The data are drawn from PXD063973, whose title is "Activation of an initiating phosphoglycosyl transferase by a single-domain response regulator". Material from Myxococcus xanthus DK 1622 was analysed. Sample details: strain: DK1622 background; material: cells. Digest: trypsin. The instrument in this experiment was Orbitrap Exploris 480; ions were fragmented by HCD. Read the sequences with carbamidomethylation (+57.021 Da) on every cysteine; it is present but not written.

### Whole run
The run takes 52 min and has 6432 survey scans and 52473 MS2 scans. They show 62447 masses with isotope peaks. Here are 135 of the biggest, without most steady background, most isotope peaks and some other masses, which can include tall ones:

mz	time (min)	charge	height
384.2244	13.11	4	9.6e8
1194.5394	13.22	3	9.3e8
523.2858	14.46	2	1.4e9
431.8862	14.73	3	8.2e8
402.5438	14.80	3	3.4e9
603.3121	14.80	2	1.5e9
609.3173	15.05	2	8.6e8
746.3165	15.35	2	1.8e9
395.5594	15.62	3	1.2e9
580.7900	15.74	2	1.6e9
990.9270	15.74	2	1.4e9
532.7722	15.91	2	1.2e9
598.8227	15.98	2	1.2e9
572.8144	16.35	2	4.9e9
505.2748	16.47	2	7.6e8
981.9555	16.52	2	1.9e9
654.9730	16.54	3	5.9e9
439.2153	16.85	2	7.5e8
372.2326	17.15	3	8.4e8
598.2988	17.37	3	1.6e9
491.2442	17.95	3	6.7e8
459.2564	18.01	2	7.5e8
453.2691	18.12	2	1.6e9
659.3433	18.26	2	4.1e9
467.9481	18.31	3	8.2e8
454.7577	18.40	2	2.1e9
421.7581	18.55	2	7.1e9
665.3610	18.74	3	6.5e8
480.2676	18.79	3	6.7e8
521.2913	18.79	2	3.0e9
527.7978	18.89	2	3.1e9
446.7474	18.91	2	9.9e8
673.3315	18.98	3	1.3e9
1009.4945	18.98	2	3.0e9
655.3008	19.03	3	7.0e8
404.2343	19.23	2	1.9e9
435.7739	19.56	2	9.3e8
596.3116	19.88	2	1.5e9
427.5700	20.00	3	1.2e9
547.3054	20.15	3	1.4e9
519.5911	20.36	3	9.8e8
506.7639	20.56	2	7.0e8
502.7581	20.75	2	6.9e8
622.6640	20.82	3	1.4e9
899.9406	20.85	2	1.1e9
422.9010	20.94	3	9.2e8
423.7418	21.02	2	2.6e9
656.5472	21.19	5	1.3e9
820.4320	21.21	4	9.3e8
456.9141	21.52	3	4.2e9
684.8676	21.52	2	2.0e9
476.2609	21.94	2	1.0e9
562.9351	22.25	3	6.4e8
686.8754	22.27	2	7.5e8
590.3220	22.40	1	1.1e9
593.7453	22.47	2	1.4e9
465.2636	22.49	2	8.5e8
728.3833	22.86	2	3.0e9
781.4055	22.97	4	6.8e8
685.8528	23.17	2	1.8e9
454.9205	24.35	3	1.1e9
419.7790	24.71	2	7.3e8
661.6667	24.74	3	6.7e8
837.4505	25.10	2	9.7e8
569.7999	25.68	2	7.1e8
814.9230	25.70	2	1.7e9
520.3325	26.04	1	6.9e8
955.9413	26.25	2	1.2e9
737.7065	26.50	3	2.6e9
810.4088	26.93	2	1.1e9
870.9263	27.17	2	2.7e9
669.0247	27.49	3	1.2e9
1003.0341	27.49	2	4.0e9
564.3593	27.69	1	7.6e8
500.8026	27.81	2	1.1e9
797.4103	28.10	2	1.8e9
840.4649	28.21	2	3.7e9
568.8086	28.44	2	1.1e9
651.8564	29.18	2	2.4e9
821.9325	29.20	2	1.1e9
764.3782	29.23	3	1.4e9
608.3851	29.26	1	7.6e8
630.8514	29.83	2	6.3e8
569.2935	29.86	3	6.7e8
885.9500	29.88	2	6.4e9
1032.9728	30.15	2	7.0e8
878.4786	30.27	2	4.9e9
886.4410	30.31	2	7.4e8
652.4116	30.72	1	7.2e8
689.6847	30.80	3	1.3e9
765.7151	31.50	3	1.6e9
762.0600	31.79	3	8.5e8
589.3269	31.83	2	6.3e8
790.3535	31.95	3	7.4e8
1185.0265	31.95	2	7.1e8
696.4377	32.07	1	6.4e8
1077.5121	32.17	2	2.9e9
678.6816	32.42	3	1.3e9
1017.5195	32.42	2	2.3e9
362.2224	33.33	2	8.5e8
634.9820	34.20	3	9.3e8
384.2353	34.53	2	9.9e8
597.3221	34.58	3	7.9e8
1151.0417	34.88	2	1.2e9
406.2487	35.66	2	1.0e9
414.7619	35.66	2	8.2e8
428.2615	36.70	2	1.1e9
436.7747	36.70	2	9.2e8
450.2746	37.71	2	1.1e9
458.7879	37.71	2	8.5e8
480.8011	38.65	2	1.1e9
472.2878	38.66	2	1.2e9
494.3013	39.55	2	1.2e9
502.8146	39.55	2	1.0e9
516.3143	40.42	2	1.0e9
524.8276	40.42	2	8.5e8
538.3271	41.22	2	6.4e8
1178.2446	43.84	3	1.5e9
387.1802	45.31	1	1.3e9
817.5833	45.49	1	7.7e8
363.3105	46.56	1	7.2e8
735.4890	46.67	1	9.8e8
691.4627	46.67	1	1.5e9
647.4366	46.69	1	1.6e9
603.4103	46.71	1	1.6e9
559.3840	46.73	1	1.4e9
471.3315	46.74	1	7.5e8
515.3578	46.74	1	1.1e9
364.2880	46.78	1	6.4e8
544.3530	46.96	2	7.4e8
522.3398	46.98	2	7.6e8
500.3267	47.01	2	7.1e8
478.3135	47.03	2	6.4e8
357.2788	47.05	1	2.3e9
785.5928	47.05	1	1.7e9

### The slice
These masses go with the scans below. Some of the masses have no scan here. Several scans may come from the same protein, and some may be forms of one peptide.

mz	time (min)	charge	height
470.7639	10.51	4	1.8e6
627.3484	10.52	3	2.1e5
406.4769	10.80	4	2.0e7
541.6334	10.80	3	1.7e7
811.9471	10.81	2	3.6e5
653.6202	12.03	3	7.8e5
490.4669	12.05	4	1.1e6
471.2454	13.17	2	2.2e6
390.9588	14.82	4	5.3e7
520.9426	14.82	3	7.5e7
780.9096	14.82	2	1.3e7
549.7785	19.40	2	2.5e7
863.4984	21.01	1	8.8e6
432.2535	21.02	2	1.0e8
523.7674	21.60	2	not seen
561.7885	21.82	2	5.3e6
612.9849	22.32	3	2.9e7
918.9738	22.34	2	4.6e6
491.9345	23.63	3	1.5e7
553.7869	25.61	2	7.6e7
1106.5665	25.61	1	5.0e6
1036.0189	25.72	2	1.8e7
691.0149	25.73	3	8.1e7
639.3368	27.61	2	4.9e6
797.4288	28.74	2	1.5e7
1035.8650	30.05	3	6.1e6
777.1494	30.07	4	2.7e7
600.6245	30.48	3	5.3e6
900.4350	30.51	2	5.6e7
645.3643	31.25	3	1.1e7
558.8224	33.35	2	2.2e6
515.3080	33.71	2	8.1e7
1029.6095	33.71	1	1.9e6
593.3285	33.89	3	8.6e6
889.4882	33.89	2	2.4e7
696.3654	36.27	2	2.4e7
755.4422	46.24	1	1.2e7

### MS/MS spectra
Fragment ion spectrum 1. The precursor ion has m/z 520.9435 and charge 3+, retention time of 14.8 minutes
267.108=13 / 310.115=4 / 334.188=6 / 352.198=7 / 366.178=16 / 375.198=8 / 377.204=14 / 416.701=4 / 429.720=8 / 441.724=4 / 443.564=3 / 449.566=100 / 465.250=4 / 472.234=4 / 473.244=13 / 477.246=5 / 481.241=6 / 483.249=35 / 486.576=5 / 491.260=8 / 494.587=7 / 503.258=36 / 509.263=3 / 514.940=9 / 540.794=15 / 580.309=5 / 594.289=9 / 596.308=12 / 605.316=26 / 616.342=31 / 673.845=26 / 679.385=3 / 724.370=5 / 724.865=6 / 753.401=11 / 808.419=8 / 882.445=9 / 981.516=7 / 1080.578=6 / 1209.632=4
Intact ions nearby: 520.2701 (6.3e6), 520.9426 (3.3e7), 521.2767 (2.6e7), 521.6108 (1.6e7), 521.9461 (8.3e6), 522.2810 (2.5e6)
Best candidate: LTHEVVEHLQEAR
Reliability: confident, 99%
Alternatives: none
Source protein: Pentapeptide repeat protein (MXAN_5913, Q1CZX3)
Peak identities: int(HE) (267.108) | b3-H2O (334.188) | b3 (352.198) | int(HEV) (366.178) | y3 (375.198) | y6^2 (377.204) | y7^2 (441.724) | y11^3 (449.566) | int(HEVV) (465.250) | b8^2 (473.244) | b4 (481.241) | y12^3 (483.249) | y8^2 (491.260) | y4 (503.258) | prec-H2O^3 (514.940) | y9^2 (540.794) | b5 (580.309) | y10-H2O^2 (596.308) | y10^2 (605.316) | y5 (616.342) | y11^2 (673.845) | b6 (679.385) | y12^2 (724.370) | y12^2 13C (724.865) | y6 (753.401) | b7 (808.419) | y7 (882.445) | y8 (981.516) | y9 (1080.578) | y10 (1209.632)

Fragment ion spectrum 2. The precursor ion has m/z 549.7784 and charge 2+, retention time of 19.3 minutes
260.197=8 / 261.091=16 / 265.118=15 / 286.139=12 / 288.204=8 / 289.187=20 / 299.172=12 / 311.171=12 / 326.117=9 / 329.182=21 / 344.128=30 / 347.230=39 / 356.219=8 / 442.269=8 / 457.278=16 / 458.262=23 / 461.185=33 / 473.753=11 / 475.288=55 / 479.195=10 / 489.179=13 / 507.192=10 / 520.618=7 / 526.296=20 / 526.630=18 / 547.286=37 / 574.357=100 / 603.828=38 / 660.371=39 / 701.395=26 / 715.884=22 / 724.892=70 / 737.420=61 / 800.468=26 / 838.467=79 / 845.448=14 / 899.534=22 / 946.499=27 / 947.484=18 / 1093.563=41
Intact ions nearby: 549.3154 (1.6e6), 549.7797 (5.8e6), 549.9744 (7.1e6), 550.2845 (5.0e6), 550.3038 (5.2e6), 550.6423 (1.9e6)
Best candidate: EMTYVQSLK
Reliability: confident, 99%
Alternatives: none
Source protein: Pentapeptide repeat protein (MXAN_5913, Q1CZX3)
Peak identities: y2 (260.197) | b2 (261.091) | int(TY) (265.118) | b3-H2O (344.128) | y3 (347.230) | y4-H2O (457.278) | y4-NH3 (458.262) | y4 (475.288) | b4-H2O (507.192) | y5 (574.357) | y6 (737.420) | y7 (838.467)
Probably co-isolated: AKELIFTGDRIDAAK (3+, m/z 549.97): y3 (289.187) | b3 (329.182) | b4 (442.269) | y8 (845.448) | y9 (946.499) | y10 (1093.563)

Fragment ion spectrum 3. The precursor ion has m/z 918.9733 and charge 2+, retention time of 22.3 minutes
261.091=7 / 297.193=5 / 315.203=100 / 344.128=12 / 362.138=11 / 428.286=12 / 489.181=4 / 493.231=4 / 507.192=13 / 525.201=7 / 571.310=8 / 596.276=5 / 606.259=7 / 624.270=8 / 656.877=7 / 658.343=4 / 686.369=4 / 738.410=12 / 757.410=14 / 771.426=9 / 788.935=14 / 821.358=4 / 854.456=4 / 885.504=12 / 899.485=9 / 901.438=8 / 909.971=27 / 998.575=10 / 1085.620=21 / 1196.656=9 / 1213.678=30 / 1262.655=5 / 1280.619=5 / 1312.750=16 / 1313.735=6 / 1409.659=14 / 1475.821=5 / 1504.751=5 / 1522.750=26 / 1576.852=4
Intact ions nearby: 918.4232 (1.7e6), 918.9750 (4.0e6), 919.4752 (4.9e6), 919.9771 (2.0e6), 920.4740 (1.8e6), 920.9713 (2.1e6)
Relative to scan 2, the neutral mass is about 738.39 Da heavier. Recurring here: that scan's b2. Shifted by that mass: scan 2's y3 to 1085.620 (y10 here), y4 to 1213.678 (y11 here), y5 to 1312.750 (y12 here), y6 to 1475.821 (y13 here), y7 to 1576.852 (y14 here).
Best candidate: EMTYVQSLKAEEIPAK
Reliability: confident, 99%
Alternatives: none
Source protein: Pentapeptide repeat protein (MXAN_5913, Q1CZX3)
Peak identities: b2 (261.091) | y3-H2O (297.193) | y3 (315.203) | b3-H2O (344.128) | b3 (362.138) | y4 (428.286) | b4-H2O (507.192) | b4 (525.201) | a5 (596.276) | b5-H2O (606.259) | b5 (624.270) | y12^2 (656.877) | y6 (686.369) | y13^2 (738.410) | y7 (757.410) | y14^2 (788.935) | b7-H2O (821.358) | y15^2 (854.456) | y8 (885.504) | prec-H2O^2 (909.971) | y10 (1085.620) | y11-NH3 (1196.656) | y11 (1213.678) | b11 (1280.619) | y12 (1312.750) | b12 (1409.659) | y13 (1475.821) | b13 (1522.750) | y14 (1576.852)

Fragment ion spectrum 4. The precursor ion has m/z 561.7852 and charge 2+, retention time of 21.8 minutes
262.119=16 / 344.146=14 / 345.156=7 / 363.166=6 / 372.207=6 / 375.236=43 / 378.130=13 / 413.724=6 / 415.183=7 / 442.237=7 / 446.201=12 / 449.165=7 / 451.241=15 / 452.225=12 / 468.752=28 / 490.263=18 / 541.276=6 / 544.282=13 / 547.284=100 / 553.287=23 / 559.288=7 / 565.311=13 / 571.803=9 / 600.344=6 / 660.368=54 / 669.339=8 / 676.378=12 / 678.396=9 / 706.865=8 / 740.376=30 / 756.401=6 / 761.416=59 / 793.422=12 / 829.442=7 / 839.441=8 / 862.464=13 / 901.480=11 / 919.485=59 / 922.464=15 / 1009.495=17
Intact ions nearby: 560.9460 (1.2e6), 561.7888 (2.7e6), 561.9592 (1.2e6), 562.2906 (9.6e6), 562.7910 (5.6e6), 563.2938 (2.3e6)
Best candidate: DAPVAAM(+15.99)YLR
Reliability: probable, 90%
Alternatives: none
Source protein: Pentapeptide repeat protein (MXAN_5913, Q1CZX3)
Peak identities: y8^2 (468.752) | y5 (669.339) | y6-CH4SO (676.378) | y6 (740.376) | y7 (839.441) | y8-NH3 (919.485)

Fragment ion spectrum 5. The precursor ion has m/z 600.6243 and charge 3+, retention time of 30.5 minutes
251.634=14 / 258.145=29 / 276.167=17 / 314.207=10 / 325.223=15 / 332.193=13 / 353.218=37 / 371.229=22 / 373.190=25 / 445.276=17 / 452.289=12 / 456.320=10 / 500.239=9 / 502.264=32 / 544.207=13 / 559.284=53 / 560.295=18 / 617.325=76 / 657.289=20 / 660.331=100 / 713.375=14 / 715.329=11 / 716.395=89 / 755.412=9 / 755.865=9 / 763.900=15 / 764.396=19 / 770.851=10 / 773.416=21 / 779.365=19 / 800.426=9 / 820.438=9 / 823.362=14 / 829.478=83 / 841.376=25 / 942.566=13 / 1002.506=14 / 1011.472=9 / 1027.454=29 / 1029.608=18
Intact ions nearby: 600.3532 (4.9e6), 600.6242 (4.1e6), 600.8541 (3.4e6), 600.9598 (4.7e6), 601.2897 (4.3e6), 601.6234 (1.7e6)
Best candidate: LPEGMEPSWLTGPETR
Reliability: probable, 90%
Alternatives: none
Source protein: Pentapeptide repeat protein (MXAN_5913, Q1CZX3)
Peak identities: y4^2 (251.634) | y2 (276.167) | y4 (502.264) | int(PEGME) (544.207) | y5 (559.284) | b6 (657.289) | y6 (660.331) | y7-H2O (755.412) | y7 (773.416) | b8-H2O (823.362) | b8 (841.376) | b9 (1027.454)
Probably co-isolated: GLSILVGDIGAGK (2+, m/z 600.35): b3 (258.145) | y4 (332.193) | b4 (371.229) | y5 (445.276) | y7 (617.325) | y8 (716.395) | y9 (829.478) | y10 (942.566)

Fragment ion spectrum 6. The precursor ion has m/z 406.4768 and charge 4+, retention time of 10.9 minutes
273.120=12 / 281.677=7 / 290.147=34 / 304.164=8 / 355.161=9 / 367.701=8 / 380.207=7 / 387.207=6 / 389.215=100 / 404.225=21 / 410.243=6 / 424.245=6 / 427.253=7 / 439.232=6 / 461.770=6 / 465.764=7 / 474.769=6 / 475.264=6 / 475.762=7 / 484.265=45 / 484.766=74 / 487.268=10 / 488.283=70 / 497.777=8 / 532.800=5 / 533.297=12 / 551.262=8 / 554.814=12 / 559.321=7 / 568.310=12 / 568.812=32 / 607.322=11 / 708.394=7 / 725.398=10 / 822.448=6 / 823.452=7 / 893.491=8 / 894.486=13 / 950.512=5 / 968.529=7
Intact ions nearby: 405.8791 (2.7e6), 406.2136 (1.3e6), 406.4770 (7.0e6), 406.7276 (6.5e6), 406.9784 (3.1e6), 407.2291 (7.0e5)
Best candidate: LENKKPAADPAVVDR
Reliability: probable, 90%
Alternatives: none
Source protein: Pentapeptide repeat protein (MXAN_5913, Q1CZX3)
Peak identities: y2-NH3 (273.120) | y2 (290.147) | int(PAAD) (355.161) | y3 (389.215) | b9-H2O^2 (475.264) | b9-H2O^2 13C (475.762) | b9^2 (484.265) | y4 (488.283) | y5 (559.321) | b11^2 (568.310)

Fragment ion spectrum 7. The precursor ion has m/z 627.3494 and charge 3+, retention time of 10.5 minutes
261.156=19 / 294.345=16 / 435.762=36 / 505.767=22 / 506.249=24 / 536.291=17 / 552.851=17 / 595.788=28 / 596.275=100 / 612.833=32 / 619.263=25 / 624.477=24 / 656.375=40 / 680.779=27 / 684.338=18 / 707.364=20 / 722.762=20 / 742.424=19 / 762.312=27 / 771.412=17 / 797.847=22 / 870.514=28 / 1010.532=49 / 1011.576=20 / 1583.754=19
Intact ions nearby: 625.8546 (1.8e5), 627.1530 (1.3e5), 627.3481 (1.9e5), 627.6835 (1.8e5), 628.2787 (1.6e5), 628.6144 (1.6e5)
Best candidate: TRLENKKPAADPAVVDR
Reliability: probable, 90%
Alternatives: none
Source protein: Pentapeptide repeat protein (MXAN_5913, Q1CZX3)
Peak identities: b7^2 (435.762) | y10^2 (505.767) | b11^2 (612.833) | y6 (656.375) | b6 (742.424) | y7 (771.412) | b7 (870.514) | y10 (1010.532)

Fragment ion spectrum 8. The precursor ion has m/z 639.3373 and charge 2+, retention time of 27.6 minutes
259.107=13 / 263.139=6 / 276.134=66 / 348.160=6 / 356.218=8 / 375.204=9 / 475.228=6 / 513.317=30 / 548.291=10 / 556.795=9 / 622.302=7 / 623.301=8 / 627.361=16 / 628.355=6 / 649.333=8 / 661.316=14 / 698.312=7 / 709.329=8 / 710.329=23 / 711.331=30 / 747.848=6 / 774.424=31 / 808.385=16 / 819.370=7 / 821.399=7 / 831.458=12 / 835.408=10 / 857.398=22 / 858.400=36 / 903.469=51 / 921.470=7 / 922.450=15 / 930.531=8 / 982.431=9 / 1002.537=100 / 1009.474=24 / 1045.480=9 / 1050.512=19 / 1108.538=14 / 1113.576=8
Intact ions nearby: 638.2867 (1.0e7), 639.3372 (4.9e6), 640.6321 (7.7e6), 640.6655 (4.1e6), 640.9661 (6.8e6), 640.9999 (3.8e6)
Best candidate: FQVEFNPAAVR
Reliability: confident, 99%
Alternatives: none
Source protein: von Willebrand factor type A domain protein (MXAN_3574, Q1D6F9)
Peak identities: b2-NH3 (259.107) | b2 (276.134) | b3 (375.204) | y5 (513.317) | y10-H2O^2 (556.795) | y6 (627.361) | y7 (774.424) | y8 (903.469) | y9 (1002.537) | y10-NH3 (1113.576)
Probably co-isolated: IIEIFGPESSGK (2+, m/z 638.84): b3 (356.218) | y7 (661.316) | y8 (808.385) | y9 (921.470) | y10 (1050.512)

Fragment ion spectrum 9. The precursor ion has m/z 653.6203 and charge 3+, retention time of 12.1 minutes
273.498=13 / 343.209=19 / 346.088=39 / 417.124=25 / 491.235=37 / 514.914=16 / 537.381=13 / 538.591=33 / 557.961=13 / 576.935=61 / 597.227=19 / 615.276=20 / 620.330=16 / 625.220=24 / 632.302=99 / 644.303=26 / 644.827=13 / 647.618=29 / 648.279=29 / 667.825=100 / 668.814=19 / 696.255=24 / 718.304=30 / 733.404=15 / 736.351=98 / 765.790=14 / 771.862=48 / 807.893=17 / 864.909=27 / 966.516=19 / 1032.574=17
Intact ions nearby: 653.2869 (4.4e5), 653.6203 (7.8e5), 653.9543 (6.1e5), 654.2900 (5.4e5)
Best candidate: DDDAAHAPEREEYVADR
Reliability: probable, 90%
Alternatives: none
Source protein: von Willebrand factor type A domain protein (MXAN_3574, Q1D6F9)
Peak identities: b3 (346.088) | b4 (417.124) | y14^3 (538.591) | y15^3 (576.935) | a6 (597.227) | y16^3 (615.276) | b6 (625.220) | y10^2 (632.302) | prec-H2O^3 (647.618) | y11^2 (667.825) | b7 (696.255) | y12^2 (736.351) | y13^2 (771.862) | y15^2 (864.909)

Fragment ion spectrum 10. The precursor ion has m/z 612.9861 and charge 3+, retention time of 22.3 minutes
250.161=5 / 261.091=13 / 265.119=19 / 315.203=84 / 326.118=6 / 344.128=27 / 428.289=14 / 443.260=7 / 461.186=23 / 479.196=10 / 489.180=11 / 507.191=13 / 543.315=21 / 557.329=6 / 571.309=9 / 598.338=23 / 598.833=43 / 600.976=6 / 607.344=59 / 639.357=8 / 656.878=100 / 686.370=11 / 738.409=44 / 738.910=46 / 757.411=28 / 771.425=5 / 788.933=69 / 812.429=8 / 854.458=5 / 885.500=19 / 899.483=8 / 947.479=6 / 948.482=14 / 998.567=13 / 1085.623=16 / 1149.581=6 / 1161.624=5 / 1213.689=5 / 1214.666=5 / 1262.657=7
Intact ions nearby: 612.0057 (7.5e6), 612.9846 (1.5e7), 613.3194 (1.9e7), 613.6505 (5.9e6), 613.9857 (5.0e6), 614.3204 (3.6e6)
Same neutral mass as scan 3, at another charge and at about the same time. The peaks in common include that scan's y7, y8, y10, y11, y12^2, y13^2, y14^2 and y15^2.
Best candidate: EMTYVQSLKAEEIPAK
Reliability: confident, 99%
Alternatives: none
Source protein: Pentapeptide repeat protein (MXAN_5913, Q1CZX3)
Peak identities: b2 (261.091) | int(TY) (265.119) | y3 (315.203) | b3-H2O (344.128) | y4 (428.289) | y8^2 (443.260) | b4-H2O (507.191) | y10^2 (543.315) | y5 (557.329) | y11-H2O^2 (598.338) | y11-NH3^2 (598.833) | y11^2 (607.344) | y12^2 (656.878) | y6 (686.370) | y13^2 (738.409) | y13^2 13C (738.910) | y7 (757.411) | y14^2 (788.933) | y15^2 (854.458) | y8 (885.500) | y10 (1085.623) | y11 (1213.689)

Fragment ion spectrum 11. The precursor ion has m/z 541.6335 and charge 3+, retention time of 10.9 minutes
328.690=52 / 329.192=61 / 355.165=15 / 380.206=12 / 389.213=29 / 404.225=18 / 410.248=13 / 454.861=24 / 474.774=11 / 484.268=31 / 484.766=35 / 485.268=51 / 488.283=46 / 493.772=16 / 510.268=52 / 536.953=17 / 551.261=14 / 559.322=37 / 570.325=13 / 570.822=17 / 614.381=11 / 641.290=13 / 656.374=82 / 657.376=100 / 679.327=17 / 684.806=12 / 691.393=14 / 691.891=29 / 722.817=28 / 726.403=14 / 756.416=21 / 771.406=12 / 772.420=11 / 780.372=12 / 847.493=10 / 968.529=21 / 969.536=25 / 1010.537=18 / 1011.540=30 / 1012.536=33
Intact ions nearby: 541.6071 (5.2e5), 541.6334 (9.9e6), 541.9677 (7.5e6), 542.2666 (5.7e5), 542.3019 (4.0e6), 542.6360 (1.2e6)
Same neutral mass as scan 6, at another charge and at about the same time. The peaks in common include scan 6's b9^2, y3, y4 and y5.
Best candidate: LENKKPAADPAVVDR
Reliability: confident, 99%
Alternatives: none
Source protein: Pentapeptide repeat protein (MXAN_5913, Q1CZX3)
Peak identities: y6^2 (328.690) | int(PAAD) (355.165) | y3 (389.213) | b9^2 (484.268) | b9^2 13C (484.766) | b4 (485.268) | y4 (488.283) | y5 (559.322) | y6 (656.374) | y7 (771.406) | y10 (1010.537)

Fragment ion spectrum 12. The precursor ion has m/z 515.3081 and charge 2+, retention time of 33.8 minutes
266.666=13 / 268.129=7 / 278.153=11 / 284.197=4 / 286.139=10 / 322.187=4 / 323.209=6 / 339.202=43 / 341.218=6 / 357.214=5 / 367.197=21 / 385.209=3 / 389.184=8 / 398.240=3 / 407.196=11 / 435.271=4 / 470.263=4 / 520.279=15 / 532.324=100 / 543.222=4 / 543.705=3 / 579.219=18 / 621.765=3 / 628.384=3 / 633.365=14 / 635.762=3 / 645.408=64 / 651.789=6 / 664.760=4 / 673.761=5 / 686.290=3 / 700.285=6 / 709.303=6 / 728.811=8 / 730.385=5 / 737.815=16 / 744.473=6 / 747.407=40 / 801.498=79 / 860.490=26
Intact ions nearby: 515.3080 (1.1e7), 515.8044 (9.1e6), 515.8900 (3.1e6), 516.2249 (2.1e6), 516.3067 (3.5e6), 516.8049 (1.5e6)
Best candidate: EVGVLPLFR
Reliability: confident, 99%
Alternatives: none
Source protein: Pentapeptide repeat protein (MXAN_5913, Q1CZX3)
Peak identities: y4^2 (266.666) | b3-H2O (268.129) | b3 (286.139) | y2 (322.187) | y5^2 (323.209) | a4 (357.214) | b4-H2O (367.197) | b4 (385.209) | y3 (435.271) | y4 (532.324) | y5-NH3 (628.384) | y5 (645.408) | y6 (744.473) | y7 (801.498)
Probably co-isolated: GLINLIEMK (2+, m/z 515.80): y2 (278.153) | b3 (284.197) | b4 (398.240) | y3 (407.196) | y4 (520.279) | y5 (633.365) | y6 (747.407) | y7 (860.490)

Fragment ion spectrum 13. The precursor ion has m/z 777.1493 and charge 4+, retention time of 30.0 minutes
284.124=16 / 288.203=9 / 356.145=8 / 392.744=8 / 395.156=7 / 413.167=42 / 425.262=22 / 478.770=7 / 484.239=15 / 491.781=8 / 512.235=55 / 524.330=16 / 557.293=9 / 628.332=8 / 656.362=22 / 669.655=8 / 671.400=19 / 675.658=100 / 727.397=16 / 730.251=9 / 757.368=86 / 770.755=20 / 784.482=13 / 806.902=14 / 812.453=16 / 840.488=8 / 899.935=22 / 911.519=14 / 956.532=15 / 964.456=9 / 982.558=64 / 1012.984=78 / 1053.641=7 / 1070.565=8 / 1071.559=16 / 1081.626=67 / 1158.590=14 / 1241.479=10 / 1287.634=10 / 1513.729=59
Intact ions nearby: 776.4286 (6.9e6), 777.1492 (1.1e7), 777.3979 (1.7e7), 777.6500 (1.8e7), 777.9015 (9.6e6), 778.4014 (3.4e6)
Best candidate: VAALAKEELGVPEGEVPEESDGDLFVHLR
Reliability: confident, 99%
Alternatives: none
Source protein: Pentapeptide repeat protein (MXAN_5913, Q1CZX3)
Peak identities: int(PEG) (284.124) | y2 (288.203) | int(PEE) (356.145) | y6^2 (392.744) | int(PEGE) (413.167) | y3 (425.262) | y8^2 (478.770) | b10^2 (491.781) | int(PEGEV) (512.235) | y4 (524.330) | y5 (671.400) | y18^3 (675.658) | y13^2 (757.368) | y6 (784.482) | y14^2 (806.902) | b8 (812.453) | y16^2 (899.935) | y8 (956.532) | y17^2 (964.456) | b10 (982.558) | y18^2 (1012.984) | y9 (1071.559) | b11 (1081.626) | y10 (1158.590) | y11 (1287.634) | y13 (1513.729)

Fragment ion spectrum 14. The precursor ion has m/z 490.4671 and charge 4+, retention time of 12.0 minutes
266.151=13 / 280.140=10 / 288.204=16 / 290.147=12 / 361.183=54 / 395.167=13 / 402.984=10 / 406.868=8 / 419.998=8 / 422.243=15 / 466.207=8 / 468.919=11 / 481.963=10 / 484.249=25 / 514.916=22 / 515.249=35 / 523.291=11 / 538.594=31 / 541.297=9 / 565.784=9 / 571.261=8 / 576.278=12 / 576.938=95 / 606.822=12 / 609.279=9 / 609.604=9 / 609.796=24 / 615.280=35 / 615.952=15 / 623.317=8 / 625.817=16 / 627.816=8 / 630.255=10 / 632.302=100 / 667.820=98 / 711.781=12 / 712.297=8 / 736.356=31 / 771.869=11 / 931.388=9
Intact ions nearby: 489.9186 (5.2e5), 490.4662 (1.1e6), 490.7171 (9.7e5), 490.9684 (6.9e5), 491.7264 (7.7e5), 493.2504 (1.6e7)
Same neutral mass as scan 9, at another charge and at about the same time. Shared peaks include that scan's y10^2, y11^2, y12^2, y13^2, y14^3, y15^3 and y16^3.
Best candidate: DDDAAHAPEREEYVADR
Reliability: confident, 99%
Alternatives: none
Source protein: von Willebrand factor type A domain protein (MXAN_3574, Q1D6F9)
Peak identities: int(AAH) (280.140) | y2 (290.147) | y3 (361.183) | int(DAAH) (395.167) | y13^3 (514.916) | y13^3 13C (515.249) | y14^3 (538.594) | y15^3 (576.938) | y16^3 (615.280) | y5 (623.317) | y10^2 (632.302) | y11^2 (667.820) | y12^2 (736.356) | y13^2 (771.869)

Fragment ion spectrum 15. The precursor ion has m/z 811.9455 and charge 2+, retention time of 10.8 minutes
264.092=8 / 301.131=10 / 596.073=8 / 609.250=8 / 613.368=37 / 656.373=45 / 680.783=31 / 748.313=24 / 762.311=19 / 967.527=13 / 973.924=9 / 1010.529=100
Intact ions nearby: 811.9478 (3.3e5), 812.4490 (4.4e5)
Relative to scan 7, the neutral mass is about 257.15 Da lighter. Shared peaks include that scan's y6 and y10. Moved by the same mass: scan 7's b7 to 613.368 (b5 here).
Best candidate: LENKKPAADPAVVDR
Reliability: possible, 60%
Alternatives: none
Source protein: Pentapeptide repeat protein (MXAN_5913, Q1CZX3), if the peptide is right
Peak identities: b5 (613.368) | y6 (656.373) | b9 (967.527) | y10 (1010.529)

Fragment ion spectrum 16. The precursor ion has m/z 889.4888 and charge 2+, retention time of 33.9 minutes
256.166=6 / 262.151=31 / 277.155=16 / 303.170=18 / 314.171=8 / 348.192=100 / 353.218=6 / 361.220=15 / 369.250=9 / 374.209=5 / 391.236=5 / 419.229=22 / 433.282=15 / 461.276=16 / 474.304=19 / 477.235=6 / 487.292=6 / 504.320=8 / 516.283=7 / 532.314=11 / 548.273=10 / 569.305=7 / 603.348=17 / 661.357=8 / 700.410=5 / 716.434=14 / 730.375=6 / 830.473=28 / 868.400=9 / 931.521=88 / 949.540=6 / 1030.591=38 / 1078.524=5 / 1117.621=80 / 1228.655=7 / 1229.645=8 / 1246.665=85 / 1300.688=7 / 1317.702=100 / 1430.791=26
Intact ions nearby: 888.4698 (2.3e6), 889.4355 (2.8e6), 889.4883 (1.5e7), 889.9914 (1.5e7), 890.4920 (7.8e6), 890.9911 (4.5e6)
Best candidate: LAYLAESVTNLELVSR
Reliability: confident, 99%
Alternatives: none
Source protein: Pentapeptide repeat protein (MXAN_5913, Q1CZX3)
Peak identities: y2 (262.151) | int(YL) (277.155) | int(LAE) (314.171) | b3 (348.192) | y3 (361.220) | int(AYLA) (419.229) | a4 (433.282) | b4 (461.276) | y4 (474.304) | int(YLAE) (477.235) | a5 (504.320) | b5 (532.314) | y5 (603.348) | b6 (661.357) | y6 (716.434) | b7-H2O (730.375) | y7 (830.473) | y8 (931.521) | y9 (1030.591) | y10 (1117.621) | y11-H2O (1228.655) | y11-NH3 (1229.645) | y11 (1246.665) | y12 (1317.702) | y13 (1430.791)

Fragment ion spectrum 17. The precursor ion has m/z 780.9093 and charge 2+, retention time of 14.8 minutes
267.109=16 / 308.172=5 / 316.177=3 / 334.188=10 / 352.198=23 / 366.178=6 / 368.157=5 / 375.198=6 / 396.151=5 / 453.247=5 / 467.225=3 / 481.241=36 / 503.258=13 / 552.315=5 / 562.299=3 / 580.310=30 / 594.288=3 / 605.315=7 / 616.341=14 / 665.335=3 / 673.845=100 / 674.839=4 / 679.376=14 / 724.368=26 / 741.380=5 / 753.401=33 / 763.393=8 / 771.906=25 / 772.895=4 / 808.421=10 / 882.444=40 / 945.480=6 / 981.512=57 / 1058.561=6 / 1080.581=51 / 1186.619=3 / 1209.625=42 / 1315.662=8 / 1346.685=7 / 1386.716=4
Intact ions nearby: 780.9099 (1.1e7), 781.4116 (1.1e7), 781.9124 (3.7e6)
Same neutral mass as scan 1, in a different charge state and at about the same time. Shared peaks include that scan's y6, y7, y8, y9, y10, y10^2, y11^2 and y12^2.
Best candidate: LTHEVVEHLQEAR
Reliability: confident, 99%
Alternatives: none
Source protein: Pentapeptide repeat protein (MXAN_5913, Q1CZX3)
Peak identities: int(HE) (267.109) | b3-H2O (334.188) | b3 (352.198) | int(HEV) (366.178) | int(THE) (368.157) | y3 (375.198) | a4 (453.247) | int(THEV) (467.225) | b4 (481.241) | y4 (503.258) | a5 (552.315) | b5-H2O (562.299) | b5 (580.310) | y10^2 (605.315) | y5 (616.341) | y11-NH3^2 (665.335) | y11^2 (673.845) | b6 (679.376) | y12^2 (724.368) | y6 (753.401) | prec-H2O^2 (771.906) | b7 (808.421) | y7 (882.444) | b8 (945.480) | y8 (981.512) | b9 (1058.561) | y9 (1080.581) | b10 (1186.619) | y10 (1209.625) | b11 (1315.662) | y11 (1346.685)

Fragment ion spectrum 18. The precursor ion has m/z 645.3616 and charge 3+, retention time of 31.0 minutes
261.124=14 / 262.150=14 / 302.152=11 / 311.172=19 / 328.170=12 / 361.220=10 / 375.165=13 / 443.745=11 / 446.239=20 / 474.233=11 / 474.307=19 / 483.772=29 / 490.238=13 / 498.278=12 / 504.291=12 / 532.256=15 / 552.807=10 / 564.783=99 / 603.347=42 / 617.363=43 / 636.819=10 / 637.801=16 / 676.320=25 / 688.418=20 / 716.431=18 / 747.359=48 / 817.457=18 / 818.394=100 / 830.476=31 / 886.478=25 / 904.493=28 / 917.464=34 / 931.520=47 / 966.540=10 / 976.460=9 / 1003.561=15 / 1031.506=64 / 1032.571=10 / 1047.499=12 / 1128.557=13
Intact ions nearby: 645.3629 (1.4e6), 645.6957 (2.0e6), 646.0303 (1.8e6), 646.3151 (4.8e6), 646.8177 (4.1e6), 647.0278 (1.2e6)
Compared with scan 16, the neutral mass is about 156.10 Da heavier. Recurring here: scan 16's y2, y3, y4, y5, y6, y7 and y8. Shifted by that mass: that scan's b3 to 504.291 (b4 here), b5 to 688.418 (b6 here), b6 to 817.457 (b7 here).
Best candidate: RLAYLAESVTNLELVSR
Reliability: confident, 99%
Alternatives: none
Source protein: Pentapeptide repeat protein (MXAN_5913, Q1CZX3)
Peak identities: y2 (262.150) | y3 (361.220) | b8-H2O^2 (443.745) | y4 (474.307) | b4 (504.291) | b10^2 (552.807) | y5 (603.347) | b6 (688.418) | y6 (716.431) | b7 (817.457) | y7 (830.476) | b8-H2O (886.478) | b8 (904.493) | y8 (931.520) | b9 (1003.561)
Probably co-isolated: YPNVAAWWER (2+, m/z 646.31): b2 (261.124) | b3 (375.165) | b4 (474.233) | y3 (490.238) | y4 (676.320) | y5 (747.359) | y6 (818.394) | y7 (917.464) | y8 (1031.506) | y9 (1128.557)

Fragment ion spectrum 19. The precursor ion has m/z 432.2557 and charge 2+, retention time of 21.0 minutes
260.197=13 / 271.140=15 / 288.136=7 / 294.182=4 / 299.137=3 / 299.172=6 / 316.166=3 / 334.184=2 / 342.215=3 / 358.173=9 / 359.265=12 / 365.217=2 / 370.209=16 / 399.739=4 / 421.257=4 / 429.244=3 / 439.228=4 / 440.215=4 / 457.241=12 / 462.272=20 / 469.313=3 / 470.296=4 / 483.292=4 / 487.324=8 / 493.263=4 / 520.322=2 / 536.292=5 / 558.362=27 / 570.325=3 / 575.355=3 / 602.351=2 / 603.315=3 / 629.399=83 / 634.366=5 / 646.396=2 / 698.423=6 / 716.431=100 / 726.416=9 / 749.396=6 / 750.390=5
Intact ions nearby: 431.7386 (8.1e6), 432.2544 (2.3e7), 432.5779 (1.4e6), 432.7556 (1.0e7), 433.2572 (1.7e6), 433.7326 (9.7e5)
Best candidate: FSAAQVLK
Reliability: probable, 90%
Alternatives: none
Source protein: Pentapeptide repeat protein (MXAN_5913, Q1CZX3)
Peak identities: y2 (260.197) | int(AAQ) (271.140) | b3-H2O (288.136) | int(AQV) (299.172) | int(SAAQ) (358.173) | y3 (359.265) | int(AAQV) (370.209) | y4-H2O (469.313) | y4-NH3 (470.296) | y4 (487.324) | y5 (558.362) | y6 (629.399) | y7-H2O (698.423) | y7 (716.431)
Probably co-isolated: ESALPAFK (2+, m/z 431.74): y2 (294.182) | y3 (365.217) | y4 (462.272) | y5 (575.355) | y6 (646.396)

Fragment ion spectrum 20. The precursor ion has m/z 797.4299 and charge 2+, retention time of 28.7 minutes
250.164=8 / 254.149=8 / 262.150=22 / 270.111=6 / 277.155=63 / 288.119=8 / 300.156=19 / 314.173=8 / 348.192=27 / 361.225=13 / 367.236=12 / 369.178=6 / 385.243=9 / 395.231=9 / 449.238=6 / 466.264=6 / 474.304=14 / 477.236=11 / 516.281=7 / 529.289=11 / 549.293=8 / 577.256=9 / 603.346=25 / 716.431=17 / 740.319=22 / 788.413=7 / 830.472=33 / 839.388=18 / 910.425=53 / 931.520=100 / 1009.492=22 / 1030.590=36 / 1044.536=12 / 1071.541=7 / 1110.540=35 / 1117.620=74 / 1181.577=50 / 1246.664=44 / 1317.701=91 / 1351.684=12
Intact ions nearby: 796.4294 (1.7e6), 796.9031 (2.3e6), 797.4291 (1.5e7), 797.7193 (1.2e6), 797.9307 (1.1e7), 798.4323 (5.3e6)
Compared with scan 16, the neutral mass is about 184.12 Da lighter. Recurring here: that scan's y5, y6, y7, y8, y9, y10, y11 and y12. Shifted by that mass: scan 16's b4 to 277.155 (b2 here), b5 to 348.192 (b3 here), b6 to 477.236 (b4 here).
Best candidate: YLAESVTNLELVSR
Reliability: confident, 99%
Alternatives: none
Source protein: Pentapeptide repeat protein (MXAN_5913, Q1CZX3)
Peak identities: y2 (262.150) | int(AES-H2O) (270.111) | b2 (277.155) | int(AES) (288.119) | int(LAE) (314.173) | b3 (348.192) | a4 (449.238) | y8^2 (466.264) | y4 (474.304) | b4 (477.236) | y5 (603.346) | y6 (716.431) | y7 (830.472) | y8 (931.520) | y9 (1030.590) | y10 (1117.620) | y11 (1246.664) | y12 (1317.701)

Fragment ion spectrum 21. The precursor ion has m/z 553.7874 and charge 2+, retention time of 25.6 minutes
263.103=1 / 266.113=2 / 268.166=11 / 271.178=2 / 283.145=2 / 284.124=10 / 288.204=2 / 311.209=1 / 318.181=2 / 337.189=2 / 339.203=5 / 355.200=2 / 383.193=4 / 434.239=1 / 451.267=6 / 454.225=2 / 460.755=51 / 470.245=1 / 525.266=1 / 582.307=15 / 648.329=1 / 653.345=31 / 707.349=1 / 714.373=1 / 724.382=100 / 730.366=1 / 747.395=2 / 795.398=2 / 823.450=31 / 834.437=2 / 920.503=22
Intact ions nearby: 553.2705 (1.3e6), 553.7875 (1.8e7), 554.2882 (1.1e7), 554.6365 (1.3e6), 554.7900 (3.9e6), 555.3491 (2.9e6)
Compared with scan 4, this peptide measures about 16.00 Da lighter. Shifted by that mass, divided by the ion's charge: that scan's y5 to 653.345, y6 to 724.382, y7 to 823.450, y8^2 to 460.755.
Best candidate: DAPVAAMYLR
Reliability: confident, 99%
Alternatives: none
Source protein: Pentapeptide repeat protein (MXAN_5913, Q1CZX3)
Peak identities: b3-H2O (266.113) | int(APV) (268.166) | y2-NH3 (271.178) | b3 (284.124) | y2 (288.204) | int(APVA) (339.203) | a4 (355.200) | b4 (383.193) | y3-NH3 (434.239) | y3 (451.267) | b5 (454.225) | y8^2 (460.755) | int(PVAAM) (470.245) | b6 (525.266) | y4 (582.307) | y5 (653.345) | y6-NH3 (707.349) | y6 (724.382) | y7 (823.450) | y8 (920.503)

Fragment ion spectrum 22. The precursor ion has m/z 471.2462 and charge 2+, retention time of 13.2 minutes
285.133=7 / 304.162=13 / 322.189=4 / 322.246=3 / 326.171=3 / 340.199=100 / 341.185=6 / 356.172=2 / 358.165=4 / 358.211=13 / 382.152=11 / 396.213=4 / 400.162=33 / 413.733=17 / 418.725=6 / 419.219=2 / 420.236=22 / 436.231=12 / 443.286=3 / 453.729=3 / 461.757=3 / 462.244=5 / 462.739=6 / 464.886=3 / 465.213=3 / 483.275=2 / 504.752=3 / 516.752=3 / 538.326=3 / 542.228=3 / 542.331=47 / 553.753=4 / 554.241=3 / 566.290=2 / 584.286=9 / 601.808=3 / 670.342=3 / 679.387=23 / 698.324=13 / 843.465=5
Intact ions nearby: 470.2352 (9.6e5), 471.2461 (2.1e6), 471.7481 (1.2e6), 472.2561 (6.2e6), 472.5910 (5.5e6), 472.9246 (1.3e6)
Best candidate: no reliable match

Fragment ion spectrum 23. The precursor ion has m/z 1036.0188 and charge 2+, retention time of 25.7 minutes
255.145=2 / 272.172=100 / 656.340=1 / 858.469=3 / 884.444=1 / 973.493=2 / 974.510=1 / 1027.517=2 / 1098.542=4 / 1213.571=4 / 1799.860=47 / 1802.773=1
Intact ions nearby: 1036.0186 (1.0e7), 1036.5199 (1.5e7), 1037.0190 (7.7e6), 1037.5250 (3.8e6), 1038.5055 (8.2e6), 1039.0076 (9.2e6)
Best candidate: GALREEVEVDDLTGSIDPR
Reliability: probable, 90%
Alternatives: none
Source protein: Pentapeptide repeat protein (MXAN_5913, Q1CZX3)
Peak identities: y2-NH3 (255.145) | y2 (272.172) | b6 (656.340) | y8 (858.469) | b8 (884.444) | y9 (973.493) | b10 (1098.542) | b11 (1213.571) | b17 (1799.860)

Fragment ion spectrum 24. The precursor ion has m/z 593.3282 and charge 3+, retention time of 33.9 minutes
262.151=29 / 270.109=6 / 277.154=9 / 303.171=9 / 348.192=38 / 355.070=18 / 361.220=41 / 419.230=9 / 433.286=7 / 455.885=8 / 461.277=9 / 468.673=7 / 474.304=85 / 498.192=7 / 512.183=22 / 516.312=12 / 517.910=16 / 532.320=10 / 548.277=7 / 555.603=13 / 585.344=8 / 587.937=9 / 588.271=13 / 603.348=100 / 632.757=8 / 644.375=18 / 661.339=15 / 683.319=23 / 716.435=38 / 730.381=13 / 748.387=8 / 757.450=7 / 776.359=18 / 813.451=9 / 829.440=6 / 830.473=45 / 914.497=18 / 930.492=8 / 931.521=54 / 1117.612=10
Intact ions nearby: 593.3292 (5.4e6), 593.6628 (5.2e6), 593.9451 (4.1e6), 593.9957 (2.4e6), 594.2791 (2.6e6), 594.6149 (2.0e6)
Same neutral mass as scan 16, at another charge and at about the same time. The peaks in common include scan 16's y2, y3, y4, y5, y6, y7, y8 and y10.
Best candidate: LAYLAESVTNLELVSR
Reliability: confident, 99%
Alternatives: none
Source protein: Pentapeptide repeat protein (MXAN_5913, Q1CZX3)
Peak identities: y2 (262.151) | int(YL) (277.154) | b3 (348.192) | y3 (361.220) | int(AYLA) (419.230) | b4 (461.277) | y4 (474.304) | b5 (532.320) | y5 (603.348) | y6 (716.435) | b7-H2O (730.381) | b7 (748.387) | y7-NH3 (813.451) | b8-H2O (829.440) | y7 (830.473) | y8-NH3 (914.497) | b9-H2O (930.492) | y8 (931.521) | y10 (1117.612)

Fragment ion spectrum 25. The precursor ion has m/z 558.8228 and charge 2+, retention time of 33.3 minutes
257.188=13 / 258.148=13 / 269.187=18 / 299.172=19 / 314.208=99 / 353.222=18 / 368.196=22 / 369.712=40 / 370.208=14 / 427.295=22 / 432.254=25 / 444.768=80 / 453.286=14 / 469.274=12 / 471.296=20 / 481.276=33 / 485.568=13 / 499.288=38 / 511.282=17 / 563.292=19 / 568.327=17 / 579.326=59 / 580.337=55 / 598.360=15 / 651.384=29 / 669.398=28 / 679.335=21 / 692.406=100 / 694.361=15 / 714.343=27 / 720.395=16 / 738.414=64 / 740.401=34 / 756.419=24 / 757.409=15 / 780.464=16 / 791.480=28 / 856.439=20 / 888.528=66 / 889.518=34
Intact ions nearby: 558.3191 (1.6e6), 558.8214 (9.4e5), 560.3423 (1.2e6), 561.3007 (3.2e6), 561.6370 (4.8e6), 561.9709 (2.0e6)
Best candidate: DIPVIFISGR
Reliability: confident, 99%
Alternatives: none
Source protein: Response regulator (MXAN_4645, Q1D3G2)
Peak identities: y4 (432.254) | y8^2 (444.768) | y5 (579.326) | y6 (692.406) | b7-H2O (780.464) | y7 (791.480) | y8 (888.528)

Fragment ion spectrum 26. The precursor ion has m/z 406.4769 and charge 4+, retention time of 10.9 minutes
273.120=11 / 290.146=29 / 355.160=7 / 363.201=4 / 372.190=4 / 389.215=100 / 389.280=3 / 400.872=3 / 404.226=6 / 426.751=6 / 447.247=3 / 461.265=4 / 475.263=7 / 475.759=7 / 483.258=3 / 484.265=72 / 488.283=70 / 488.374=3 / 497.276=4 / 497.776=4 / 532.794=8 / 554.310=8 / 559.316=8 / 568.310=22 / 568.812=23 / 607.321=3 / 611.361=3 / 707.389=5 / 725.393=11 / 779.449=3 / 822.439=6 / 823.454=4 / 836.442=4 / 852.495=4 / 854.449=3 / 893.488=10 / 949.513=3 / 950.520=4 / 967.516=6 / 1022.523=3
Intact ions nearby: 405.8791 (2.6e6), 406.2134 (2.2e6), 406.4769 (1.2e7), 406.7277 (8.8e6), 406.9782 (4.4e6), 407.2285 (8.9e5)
The same neutral mass as scan 11, in a different charge state and at about the same time. Recurring here: scan 11's b9^2, y3, y4 and y5.
Best candidate: LENKKPAADPAVVDR
Reliability: probable, 90%
Alternatives: none
Source protein: Pentapeptide repeat protein (MXAN_5913, Q1CZX3)
Peak identities: y2-NH3 (273.120) | y2 (290.146) | int(PAAD) (355.160) | y3-NH3 (372.190) | y3 (389.215) | b8^2 (426.751) | b9-H2O^2 (475.263) | b9^2 (484.265) | y4 (488.283) | b10^2 (532.794) | y5 (559.316) | b11^2 (568.310) | b11^2 13C (568.812) | b8 (852.495) | b9-H2O (949.513) | b9 (967.516)

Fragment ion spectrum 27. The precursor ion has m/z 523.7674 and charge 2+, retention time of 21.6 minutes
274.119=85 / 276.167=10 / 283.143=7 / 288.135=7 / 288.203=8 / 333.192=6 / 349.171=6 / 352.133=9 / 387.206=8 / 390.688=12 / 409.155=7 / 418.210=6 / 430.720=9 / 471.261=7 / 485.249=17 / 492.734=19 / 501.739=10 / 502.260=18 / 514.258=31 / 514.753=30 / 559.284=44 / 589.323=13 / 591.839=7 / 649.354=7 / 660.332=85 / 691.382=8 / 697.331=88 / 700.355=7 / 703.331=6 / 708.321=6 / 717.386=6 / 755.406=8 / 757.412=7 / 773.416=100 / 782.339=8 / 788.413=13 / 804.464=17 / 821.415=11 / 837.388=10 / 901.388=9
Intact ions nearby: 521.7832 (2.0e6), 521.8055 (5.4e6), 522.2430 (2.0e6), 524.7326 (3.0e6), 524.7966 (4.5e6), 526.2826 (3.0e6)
Compared with scan 5, the neutral mass is about 753.33 Da lighter. The peaks in common include that scan's y2, y4, y5, y6 and y7. Moved by the same mass: that scan's b9 to 274.119 (b2 here).
Best candidate: SWLTGPETR
Reliability: confident, 99%
Alternatives: none
Source protein: Pentapeptide repeat protein (MXAN_5913, Q1CZX3)
Peak identities: b2 (274.119) | y2 (276.167) | b3 (387.206) | y4 (502.260) | y5 (559.284) | y6 (660.332) | y7-H2O (755.406) | y7 (773.416)

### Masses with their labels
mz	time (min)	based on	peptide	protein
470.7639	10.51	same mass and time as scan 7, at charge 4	TRLENKKPAADPAVVDR	Pentapeptide repeat protein (Q1CZX3)
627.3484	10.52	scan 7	TRLENKKPAADPAVVDR	Pentapeptide repeat protein (Q1CZX3)
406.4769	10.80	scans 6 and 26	LENKKPAADPAVVDR	Pentapeptide repeat protein (Q1CZX3)
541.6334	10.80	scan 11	LENKKPAADPAVVDR	Pentapeptide repeat protein (Q1CZX3)
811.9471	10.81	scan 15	LENKKPAADPAVVDR (uncertain)	Pentapeptide repeat protein (Q1CZX3), if the peptide is right
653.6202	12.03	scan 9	DDDAAHAPEREEYVADR	von Willebrand factor type A domain protein (Q1D6F9)
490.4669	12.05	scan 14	DDDAAHAPEREEYVADR	von Willebrand factor type A domain protein (Q1D6F9)
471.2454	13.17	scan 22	unlabelled	-
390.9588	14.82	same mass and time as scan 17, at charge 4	LTHEVVEHLQEAR	Pentapeptide repeat protein (Q1CZX3)
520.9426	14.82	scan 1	LTHEVVEHLQEAR	Pentapeptide repeat protein (Q1CZX3)
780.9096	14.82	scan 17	LTHEVVEHLQEAR	Pentapeptide repeat protein (Q1CZX3)
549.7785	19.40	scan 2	EMTYVQSLK	Pentapeptide repeat protein (Q1CZX3)
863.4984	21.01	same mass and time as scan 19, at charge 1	FSAAQVLK	Pentapeptide repeat protein (Q1CZX3)
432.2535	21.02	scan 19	FSAAQVLK	Pentapeptide repeat protein (Q1CZX3)
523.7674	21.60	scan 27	SWLTGPETR	Pentapeptide repeat protein (Q1CZX3)
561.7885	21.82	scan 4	DAPVAAM(+15.99)YLR	Pentapeptide repeat protein (Q1CZX3)
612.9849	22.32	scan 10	EMTYVQSLKAEEIPAK	Pentapeptide repeat protein (Q1CZX3)
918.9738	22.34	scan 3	EMTYVQSLKAEEIPAK	Pentapeptide repeat protein (Q1CZX3)
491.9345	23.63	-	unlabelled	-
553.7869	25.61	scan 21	DAPVAAMYLR	Pentapeptide repeat protein (Q1CZX3)
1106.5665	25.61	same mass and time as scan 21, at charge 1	DAPVAAMYLR	Pentapeptide repeat protein (Q1CZX3)
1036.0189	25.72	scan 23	GALREEVEVDDLTGSIDPR	Pentapeptide repeat protein (Q1CZX3)
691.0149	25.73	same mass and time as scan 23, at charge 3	GALREEVEVDDLTGSIDPR	Pentapeptide repeat protein (Q1CZX3)
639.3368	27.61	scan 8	FQVEFNPAAVR	von Willebrand factor type A domain protein (Q1D6F9)
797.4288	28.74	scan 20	YLAESVTNLELVSR	Pentapeptide repeat protein (Q1CZX3)
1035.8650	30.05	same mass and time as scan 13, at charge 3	VAALAKEELGVPEGEVPEESDGDLFVHLR	Pentapeptide repeat protein (Q1CZX3)
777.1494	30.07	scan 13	VAALAKEELGVPEGEVPEESDGDLFVHLR	Pentapeptide repeat protein (Q1CZX3)
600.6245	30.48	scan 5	LPEGMEPSWLTGPETR	Pentapeptide repeat protein (Q1CZX3)
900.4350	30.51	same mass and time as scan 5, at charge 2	LPEGMEPSWLTGPETR	Pentapeptide repeat protein (Q1CZX3)
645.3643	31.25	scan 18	RLAYLAESVTNLELVSR	Pentapeptide repeat protein (Q1CZX3)
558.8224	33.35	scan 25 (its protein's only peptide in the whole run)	DIPVIFISGR	Response regulator (Q1D3G2) (rests on one peptide)
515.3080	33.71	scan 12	EVGVLPLFR	Pentapeptide repeat protein (Q1CZX3)
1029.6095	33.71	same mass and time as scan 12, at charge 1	EVGVLPLFR	Pentapeptide repeat protein (Q1CZX3)
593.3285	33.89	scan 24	LAYLAESVTNLELVSR	Pentapeptide repeat protein (Q1CZX3)
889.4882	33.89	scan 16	LAYLAESVTNLELVSR	Pentapeptide repeat protein (Q1CZX3)
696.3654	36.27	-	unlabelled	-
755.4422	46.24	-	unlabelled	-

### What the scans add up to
- Scans 1, 2, 3, 4, 5, 6, 7, 10, 11, 12, 13, 16, 17, 18, 19, 20, 21, 23, 24, 26 and 27: 15 peptides of Pentapeptide repeat protein (MXAN_5913, Q1CZX3). These scans cover residues 244-260, 271-316, 326-338, 404-436 and 442-486 of its 502 residues. Scan 15 may belong here too.
- Scans 8, 9 and 14: 2 peptides of von Willebrand factor type A domain protein (MXAN_3574, Q1D6F9). These scans cover residues 48-64 and 433-443 of its 592 residues.